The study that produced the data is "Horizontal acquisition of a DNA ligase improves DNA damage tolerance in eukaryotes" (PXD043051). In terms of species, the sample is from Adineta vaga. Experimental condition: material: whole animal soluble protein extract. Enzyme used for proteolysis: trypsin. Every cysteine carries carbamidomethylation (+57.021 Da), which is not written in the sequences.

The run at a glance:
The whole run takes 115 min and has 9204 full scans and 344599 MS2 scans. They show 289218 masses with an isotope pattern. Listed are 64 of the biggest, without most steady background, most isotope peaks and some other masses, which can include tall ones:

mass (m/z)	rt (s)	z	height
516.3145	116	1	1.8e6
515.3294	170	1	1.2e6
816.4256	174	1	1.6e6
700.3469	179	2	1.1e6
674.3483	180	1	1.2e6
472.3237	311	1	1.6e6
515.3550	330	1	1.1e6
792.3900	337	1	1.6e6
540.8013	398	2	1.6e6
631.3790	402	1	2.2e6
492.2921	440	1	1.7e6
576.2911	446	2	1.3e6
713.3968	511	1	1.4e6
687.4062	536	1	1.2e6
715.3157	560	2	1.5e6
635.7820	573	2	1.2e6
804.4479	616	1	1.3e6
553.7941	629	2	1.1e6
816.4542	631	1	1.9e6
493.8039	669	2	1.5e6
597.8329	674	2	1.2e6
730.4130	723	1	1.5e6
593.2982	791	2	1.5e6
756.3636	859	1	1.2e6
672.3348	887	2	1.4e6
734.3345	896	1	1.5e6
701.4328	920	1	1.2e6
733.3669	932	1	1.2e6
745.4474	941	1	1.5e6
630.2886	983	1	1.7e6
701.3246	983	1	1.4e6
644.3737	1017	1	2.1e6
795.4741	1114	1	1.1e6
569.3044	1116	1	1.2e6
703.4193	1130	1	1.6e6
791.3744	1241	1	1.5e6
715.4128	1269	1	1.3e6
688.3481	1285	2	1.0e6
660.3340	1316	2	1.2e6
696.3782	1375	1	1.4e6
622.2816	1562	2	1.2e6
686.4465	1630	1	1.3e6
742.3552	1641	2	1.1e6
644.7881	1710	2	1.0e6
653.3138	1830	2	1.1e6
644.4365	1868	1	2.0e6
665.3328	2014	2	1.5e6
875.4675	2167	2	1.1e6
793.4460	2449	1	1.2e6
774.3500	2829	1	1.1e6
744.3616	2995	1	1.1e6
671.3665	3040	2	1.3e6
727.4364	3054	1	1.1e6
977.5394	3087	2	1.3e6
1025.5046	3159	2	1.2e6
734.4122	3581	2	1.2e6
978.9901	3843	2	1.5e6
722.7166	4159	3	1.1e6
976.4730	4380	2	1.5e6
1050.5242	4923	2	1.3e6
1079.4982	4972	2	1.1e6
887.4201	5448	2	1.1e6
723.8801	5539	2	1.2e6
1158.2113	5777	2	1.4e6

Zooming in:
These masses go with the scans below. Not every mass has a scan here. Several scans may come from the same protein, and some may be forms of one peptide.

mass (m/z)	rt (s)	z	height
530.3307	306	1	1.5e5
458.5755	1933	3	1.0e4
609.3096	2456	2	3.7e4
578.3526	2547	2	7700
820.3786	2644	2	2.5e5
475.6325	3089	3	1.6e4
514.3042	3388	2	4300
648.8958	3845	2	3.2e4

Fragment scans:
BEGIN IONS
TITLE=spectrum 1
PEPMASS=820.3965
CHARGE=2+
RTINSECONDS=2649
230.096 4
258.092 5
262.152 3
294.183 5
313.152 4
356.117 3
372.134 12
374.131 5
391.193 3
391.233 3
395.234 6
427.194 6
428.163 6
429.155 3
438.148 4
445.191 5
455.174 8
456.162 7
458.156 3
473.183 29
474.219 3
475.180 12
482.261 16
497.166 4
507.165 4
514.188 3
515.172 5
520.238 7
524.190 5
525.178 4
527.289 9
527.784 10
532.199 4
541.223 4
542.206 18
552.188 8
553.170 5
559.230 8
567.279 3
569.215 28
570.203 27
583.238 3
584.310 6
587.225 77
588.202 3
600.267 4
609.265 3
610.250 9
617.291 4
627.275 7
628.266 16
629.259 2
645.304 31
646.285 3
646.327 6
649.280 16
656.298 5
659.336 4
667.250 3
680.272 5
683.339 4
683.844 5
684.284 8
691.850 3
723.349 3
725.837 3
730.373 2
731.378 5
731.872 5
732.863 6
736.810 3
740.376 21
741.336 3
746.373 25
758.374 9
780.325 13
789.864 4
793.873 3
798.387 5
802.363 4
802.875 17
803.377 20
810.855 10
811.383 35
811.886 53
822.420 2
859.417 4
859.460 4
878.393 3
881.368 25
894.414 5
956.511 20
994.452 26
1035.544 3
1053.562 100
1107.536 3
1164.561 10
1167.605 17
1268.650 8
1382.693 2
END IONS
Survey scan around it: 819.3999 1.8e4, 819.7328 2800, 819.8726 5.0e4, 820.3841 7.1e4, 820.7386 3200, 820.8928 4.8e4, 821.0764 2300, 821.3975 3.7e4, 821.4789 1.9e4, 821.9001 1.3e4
Sequences that fit:
* CPNTNPPITYSTFK 99%
Protein: Agenet-like domain-containing protein (XAT740_LOCUS46040, A0A815ZPL8, Adineta ricciae)
Identified fragments:
230.096  a2
258.092  b2
294.183  y2
313.152  internal PNT
372.134  b3
395.234  y3
427.194  internal PNTN
445.191  a4
455.174  b4-H2O
456.162  b4-NH3
473.183  b4
482.261  y4
527.289  y9 2+
559.230  a5
569.215  b5-H2O
570.203  b5-NH3
584.310  y10 2+
587.225  b5
667.250  b6-NH3
683.339  y12-NH3 2+
683.844  y12-NH3 2+ iso1
684.284  b6
691.850  y12 2+
731.378  y13-H2O 2+
731.872  y13-NH3 2+
740.376  y13 2+
746.373  y6
811.383  prec-H2O 2+
811.886  prec-NH3 2+
859.460  y7
894.414  b8
956.511  y8
1035.544  y9-H2O
1053.562  y9
1167.605  y10
1268.650  y11
1382.693  y12

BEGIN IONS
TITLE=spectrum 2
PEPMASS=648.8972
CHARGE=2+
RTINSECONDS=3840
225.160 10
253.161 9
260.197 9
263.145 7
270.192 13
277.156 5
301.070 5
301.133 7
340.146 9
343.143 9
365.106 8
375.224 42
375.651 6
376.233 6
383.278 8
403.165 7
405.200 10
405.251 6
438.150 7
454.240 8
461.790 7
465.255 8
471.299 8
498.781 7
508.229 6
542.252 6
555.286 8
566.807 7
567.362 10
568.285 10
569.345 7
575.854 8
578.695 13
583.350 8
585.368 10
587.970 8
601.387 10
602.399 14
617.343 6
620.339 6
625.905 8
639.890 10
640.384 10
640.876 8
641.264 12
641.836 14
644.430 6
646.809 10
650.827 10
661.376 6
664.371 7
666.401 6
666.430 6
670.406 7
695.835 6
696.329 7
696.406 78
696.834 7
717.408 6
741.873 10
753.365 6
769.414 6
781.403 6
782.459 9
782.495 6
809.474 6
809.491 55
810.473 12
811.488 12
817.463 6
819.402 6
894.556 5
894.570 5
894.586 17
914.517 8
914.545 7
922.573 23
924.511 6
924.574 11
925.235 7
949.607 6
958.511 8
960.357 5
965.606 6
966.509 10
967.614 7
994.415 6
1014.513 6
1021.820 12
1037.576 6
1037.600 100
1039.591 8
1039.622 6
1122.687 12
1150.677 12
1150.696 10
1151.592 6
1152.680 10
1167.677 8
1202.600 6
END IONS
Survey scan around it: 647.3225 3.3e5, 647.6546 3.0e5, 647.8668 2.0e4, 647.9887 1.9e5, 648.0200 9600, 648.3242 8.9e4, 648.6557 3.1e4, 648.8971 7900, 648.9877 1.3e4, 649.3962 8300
Sequences that fit:
* IRLPSELIDLK 50%
* LRLPSELIDLK 50%
Leucine and isoleucine cannot be told apart here.
Protein: Agenet-like domain-containing protein (XAT740_LOCUS46040, A0A815ZPL8, Adineta ricciae)
Identified fragments, assuming the first:
260.197  y2
270.192  b2
375.224  y3
383.278  b3
405.251  b7 2+
461.790  b8 2+
567.362  b5
575.854  b10 2+
583.350  y10-H2O 2+
601.387  y5
639.890  prec-H2O 2+
640.384  prec-NH3 2+
696.406  b6
809.491  b7
817.463  y7
914.517  y8
922.573  b8
1037.600  b9
1122.687  a10
1150.677  b10

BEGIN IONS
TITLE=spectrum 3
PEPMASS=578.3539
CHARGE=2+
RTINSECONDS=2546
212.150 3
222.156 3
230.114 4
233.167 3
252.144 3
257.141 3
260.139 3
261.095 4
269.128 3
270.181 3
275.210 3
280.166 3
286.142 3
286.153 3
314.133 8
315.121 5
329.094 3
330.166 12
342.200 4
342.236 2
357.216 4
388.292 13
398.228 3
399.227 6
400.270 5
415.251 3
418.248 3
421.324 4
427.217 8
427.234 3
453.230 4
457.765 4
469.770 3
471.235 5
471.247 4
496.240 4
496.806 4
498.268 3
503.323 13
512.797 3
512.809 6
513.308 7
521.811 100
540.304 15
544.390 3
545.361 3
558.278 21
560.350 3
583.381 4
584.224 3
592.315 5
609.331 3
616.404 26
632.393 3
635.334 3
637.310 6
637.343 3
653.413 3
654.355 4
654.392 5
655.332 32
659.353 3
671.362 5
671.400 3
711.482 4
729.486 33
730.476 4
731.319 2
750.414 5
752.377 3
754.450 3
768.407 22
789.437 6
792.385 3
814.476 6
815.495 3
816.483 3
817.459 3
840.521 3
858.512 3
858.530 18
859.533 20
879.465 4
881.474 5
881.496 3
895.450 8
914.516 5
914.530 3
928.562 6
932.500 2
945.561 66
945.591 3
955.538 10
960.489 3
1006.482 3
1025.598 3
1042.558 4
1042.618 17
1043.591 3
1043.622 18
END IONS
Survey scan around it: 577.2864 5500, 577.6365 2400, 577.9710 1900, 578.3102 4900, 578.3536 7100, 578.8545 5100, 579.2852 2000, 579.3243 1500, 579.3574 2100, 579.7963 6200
Sequences that fit:
* LPSELIDLKK 99%
Protein: Agenet-like domain-containing protein (XAT740_LOCUS46040, A0A815ZPL8, Adineta ricciae)
Identified fragments:
270.181  a3
275.210  y2
280.166  b3-H2O
314.133  internal PSE
330.166  internal SEL
342.200  internal LID
357.216  internal DLK
388.292  y3
399.227  a4
427.217  b4
471.247  internal ELID
503.323  y4
512.809  y9-H2O 2+
513.308  y9-H2O 2+ iso1
521.811  y9 2+
540.304  b5
616.404  y5
655.332  internal PSELID
711.482  y6-H2O
729.486  y6
750.414  b7-H2O
768.407  b7
840.521  y7-H2O
858.530  y7
881.496  b8
945.561  y8
1025.598  y9-NH3
1042.618  y9
1043.622  y9 iso1

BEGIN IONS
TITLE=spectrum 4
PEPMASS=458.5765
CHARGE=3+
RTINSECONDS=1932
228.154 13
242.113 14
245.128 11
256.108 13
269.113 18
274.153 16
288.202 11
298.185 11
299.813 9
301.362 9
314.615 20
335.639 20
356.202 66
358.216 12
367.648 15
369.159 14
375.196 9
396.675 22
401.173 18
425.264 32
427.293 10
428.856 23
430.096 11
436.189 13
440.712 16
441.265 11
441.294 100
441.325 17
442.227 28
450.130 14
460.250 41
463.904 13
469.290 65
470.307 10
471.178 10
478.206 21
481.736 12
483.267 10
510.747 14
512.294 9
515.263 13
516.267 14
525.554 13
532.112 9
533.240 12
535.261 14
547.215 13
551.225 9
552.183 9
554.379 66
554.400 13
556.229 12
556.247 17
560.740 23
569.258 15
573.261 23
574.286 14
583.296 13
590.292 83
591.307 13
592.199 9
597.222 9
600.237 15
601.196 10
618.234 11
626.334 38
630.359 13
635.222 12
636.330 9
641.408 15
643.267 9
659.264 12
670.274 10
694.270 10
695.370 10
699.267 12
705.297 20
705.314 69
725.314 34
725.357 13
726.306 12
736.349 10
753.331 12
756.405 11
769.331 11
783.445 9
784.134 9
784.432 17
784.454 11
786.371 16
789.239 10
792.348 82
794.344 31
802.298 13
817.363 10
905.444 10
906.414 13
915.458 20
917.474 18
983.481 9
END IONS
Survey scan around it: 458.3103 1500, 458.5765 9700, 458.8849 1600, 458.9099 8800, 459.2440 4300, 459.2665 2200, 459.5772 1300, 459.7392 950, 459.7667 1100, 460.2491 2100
Sequences that fit:
* RAQILSDMHFR 99%
Protein: Agenet-like domain-containing protein (XAT740_LOCUS46040, A0A815ZPL8, Adineta ricciae)
Identified fragments:
356.202  b3
396.675  y6 2+
441.294  a4
442.227  y3-NH3
469.290  b4
573.261  y4-NH3
590.292  y4
591.307  b10-H2O 2+
705.314  y5
784.432  b7
792.348  y6
905.444  y7
915.458  b8

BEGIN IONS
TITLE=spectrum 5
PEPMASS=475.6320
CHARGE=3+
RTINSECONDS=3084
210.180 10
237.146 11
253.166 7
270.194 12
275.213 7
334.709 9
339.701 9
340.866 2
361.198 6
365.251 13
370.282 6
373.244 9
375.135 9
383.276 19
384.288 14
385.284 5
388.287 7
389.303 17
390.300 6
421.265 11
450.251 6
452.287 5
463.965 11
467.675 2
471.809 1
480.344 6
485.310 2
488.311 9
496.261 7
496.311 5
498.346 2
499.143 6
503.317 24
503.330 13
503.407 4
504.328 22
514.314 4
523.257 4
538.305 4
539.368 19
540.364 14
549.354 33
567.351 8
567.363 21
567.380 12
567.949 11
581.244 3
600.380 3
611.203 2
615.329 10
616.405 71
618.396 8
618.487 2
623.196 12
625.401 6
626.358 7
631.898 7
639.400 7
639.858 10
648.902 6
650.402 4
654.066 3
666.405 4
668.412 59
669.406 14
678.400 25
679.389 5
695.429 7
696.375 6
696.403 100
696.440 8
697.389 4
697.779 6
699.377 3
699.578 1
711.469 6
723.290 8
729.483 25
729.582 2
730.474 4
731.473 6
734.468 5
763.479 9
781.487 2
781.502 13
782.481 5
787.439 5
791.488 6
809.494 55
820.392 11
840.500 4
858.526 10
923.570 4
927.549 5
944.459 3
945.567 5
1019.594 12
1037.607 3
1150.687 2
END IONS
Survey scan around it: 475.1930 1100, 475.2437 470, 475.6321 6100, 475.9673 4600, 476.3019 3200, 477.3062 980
Sequences that fit:
* IRLPSELIDLKK 50%
* LRLPSELIDLKK 50%
Leucine and isoleucine cannot be told apart here.
Protein: Agenet-like domain-containing protein (XAT740_LOCUS46040, A0A815ZPL8, Adineta ricciae)
Identified fragments, assuming the first:
253.166  b2-NH3
270.194  b2
275.213  y2
339.701  b6-H2O 2+
365.251  y6 2+
370.282  y3-H2O
383.276  b3
388.287  y3
485.310  y4-H2O
503.317  y4
539.368  a5
549.354  b5-H2O
567.363  b5
616.405  y5
668.412  a6
678.400  b6-H2O
679.389  b6-NH3
696.403  b6
711.469  y6-H2O
729.483  y6
791.488  b7-H2O
809.494  b7
858.526  y7
927.549  y8-H2O
945.567  y8
1019.594  b9-H2O
1037.607  b9
1150.687  b10

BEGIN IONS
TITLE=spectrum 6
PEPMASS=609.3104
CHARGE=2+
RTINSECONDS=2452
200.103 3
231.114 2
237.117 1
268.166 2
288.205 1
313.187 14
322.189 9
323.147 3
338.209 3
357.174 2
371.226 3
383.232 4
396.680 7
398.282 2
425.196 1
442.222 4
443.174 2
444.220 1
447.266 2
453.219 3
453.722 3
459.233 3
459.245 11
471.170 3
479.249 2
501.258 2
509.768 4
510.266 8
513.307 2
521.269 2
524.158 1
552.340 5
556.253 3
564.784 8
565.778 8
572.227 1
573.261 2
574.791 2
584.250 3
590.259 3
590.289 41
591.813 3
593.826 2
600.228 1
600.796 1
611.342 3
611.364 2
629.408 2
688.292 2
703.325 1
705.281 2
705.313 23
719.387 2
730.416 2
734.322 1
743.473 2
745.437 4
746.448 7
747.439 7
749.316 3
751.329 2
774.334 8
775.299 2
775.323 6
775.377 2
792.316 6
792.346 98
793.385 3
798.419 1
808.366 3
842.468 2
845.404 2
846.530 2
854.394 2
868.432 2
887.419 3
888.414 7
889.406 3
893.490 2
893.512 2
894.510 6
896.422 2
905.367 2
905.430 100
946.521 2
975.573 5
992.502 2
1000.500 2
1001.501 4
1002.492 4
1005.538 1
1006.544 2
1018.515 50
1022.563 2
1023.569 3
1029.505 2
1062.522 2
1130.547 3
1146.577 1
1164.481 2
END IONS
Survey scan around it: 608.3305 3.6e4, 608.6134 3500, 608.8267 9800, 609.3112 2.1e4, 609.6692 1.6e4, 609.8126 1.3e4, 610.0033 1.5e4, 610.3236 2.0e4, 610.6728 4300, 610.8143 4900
Against scan 4, the neutral mass is about 156.10 Da lighter. The peaks in common include that scan's y4, y5, y6, y6 2+ and y7. Shifted by that mass: that scan's b3 to 200.103 (b2 here), b4 to 313.187 (b3 here).
Sequences that fit:
* AQILSDMHFR 99%
Protein: Agenet-like domain-containing protein (XAT740_LOCUS46040, A0A815ZPL8, Adineta ricciae)
Identified fragments:
200.103  b2
313.187  b3
322.189  y2
396.680  y6 2+
442.222  y3-NH3
444.220  y7-H2O 2+
453.219  y7 2+
453.722  y7 2+ iso1
459.245  y3
471.170  internal SDMH
509.768  y8 2+
513.307  b5
564.784  y9-H2O 2+
573.261  y4-NH3
590.289  y4
600.796  prec-NH3 2+
688.292  y5-NH3
705.313  y5
774.334  y6-H2O
775.323  y6-NH3
792.346  y6
868.432  a8
887.419  y7-H2O
888.414  y7-NH3
896.422  b8
905.430  y7
1000.500  y8-H2O
1001.501  y8-NH3
1018.515  y8
1146.577  y9

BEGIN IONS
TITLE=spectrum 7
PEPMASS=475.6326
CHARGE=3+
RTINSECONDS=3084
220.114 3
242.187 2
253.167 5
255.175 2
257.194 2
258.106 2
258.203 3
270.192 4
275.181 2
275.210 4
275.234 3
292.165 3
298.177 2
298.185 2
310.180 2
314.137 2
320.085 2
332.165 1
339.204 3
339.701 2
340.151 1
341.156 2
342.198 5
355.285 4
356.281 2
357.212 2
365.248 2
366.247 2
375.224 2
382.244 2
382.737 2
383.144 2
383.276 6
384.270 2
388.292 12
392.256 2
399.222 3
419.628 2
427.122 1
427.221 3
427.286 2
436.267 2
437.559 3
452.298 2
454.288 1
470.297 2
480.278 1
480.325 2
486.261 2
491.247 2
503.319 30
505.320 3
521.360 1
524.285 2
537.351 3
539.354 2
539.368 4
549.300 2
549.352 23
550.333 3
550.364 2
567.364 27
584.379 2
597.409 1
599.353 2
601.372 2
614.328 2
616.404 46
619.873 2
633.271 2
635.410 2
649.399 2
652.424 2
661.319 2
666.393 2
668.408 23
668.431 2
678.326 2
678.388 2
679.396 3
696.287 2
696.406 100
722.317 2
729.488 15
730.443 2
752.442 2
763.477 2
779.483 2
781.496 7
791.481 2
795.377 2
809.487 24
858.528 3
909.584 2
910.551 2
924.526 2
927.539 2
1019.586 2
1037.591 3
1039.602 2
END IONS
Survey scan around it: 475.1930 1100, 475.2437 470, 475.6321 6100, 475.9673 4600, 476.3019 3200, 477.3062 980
Sequences that fit:
* IRLPSELIDLKK 50%
* LRLPSELIDLKK 50%
Leucine and isoleucine cannot be told apart here.
Protein: Agenet-like domain-containing protein (XAT740_LOCUS46040, A0A815ZPL8, Adineta ricciae)
Identified fragments, assuming the first:
242.187  internal LK
253.167  b2-NH3
270.192  b2
275.181  b5-H2O 2+
275.210  y2
298.177  internal LPS
314.137  internal PSE
339.701  b6-H2O 2+
355.285  a3
357.212  internal DLK
365.248  y6 2+
366.247  b3-NH3
383.276  b3
388.292  y3
427.221  internal LPSE
470.297  internal IDLK
480.325  b4
503.319  y4
539.368  a5
549.352  b5-H2O
550.333  b5-NH3
567.364  b5
616.404  y5
668.408  a6
678.388  b6-H2O
696.406  b6
729.488  y6
781.496  a7
791.481  b7-H2O
809.487  b7
858.528  y7
927.539  y8-H2O
1019.586  b9-H2O
1037.591  b9

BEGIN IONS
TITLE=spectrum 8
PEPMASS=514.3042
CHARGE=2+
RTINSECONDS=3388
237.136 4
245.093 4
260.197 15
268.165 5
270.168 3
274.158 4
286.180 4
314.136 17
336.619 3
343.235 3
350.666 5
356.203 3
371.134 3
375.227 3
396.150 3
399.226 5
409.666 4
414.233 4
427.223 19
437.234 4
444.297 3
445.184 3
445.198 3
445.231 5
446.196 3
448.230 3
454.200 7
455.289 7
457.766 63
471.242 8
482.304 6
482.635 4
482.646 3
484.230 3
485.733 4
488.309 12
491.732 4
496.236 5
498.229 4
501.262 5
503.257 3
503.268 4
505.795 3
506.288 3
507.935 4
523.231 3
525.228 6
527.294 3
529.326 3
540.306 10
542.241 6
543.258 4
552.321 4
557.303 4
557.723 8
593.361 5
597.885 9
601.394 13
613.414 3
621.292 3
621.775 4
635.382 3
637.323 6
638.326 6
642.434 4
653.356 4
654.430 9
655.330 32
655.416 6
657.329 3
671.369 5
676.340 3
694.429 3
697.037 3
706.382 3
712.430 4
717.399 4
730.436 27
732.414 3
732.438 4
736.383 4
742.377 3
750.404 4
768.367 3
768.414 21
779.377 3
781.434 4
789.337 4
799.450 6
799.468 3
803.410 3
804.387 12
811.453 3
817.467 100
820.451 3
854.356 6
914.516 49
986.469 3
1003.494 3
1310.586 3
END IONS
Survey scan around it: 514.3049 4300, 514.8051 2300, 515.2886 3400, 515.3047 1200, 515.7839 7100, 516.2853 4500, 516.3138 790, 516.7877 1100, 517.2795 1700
Relative to scan 3, the neutral mass is about 128.10 Da lighter. Recurring here: scan 3's b4, b5 and b7. Moved by the same mass: that scan's y3 to 260.197 (y2 here), y4 to 375.227 (y3 here), y5 to 488.309 (y4 here), y6 to 601.394 (y5 here), y7 to 730.436 (y6 here).
Sequences that fit:
* LPSELIDLK 99%
Protein: Agenet-like domain-containing protein (XAT740_LOCUS46040, A0A815ZPL8, Adineta ricciae)
Identified fragments:
260.197  y2
314.136  internal PSE
375.227  y3
399.226  a4
427.223  b4
455.289  internal LIDL
457.766  y8 2+
488.309  y4
505.795  prec-NH3 2+
540.306  b5
601.394  y5
635.382  b6-H2O
655.330  internal PSELID
712.430  y6-H2O
730.436  y6
750.404  b7-H2O
768.414  b7
799.450  y7-H2O
817.467  y7
914.516  y8

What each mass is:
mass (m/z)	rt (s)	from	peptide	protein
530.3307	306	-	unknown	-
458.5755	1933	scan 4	RAQILSDMHFR	Agenet-like domain-containing protein (A0A815ZPL8)
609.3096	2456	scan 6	AQILSDMHFR	Agenet-like domain-containing protein (A0A815ZPL8)
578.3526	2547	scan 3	LPSELIDLKK	Agenet-like domain-containing protein (A0A815ZPL8)
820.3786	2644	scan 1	CPNTNPPITYSTFK	Agenet-like domain-containing protein (A0A815ZPL8)
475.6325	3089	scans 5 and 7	IRLPSELIDLKK (I or L uncertain)	Agenet-like domain-containing protein (A0A815ZPL8)
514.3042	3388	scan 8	LPSELIDLK	Agenet-like domain-containing protein (A0A815ZPL8)
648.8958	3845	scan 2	IRLPSELIDLK (I or L uncertain)	Agenet-like domain-containing protein (A0A815ZPL8)

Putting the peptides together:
- Scans 1, 2, 3, 4, 5, 6, 7 and 8: 7 peptides of Agenet-like domain-containing protein (XAT740_LOCUS46040, A0A815ZPL8, Adineta ricciae). These scans cover residues 49-60, 118-131 and 184-194 of its 613 residues.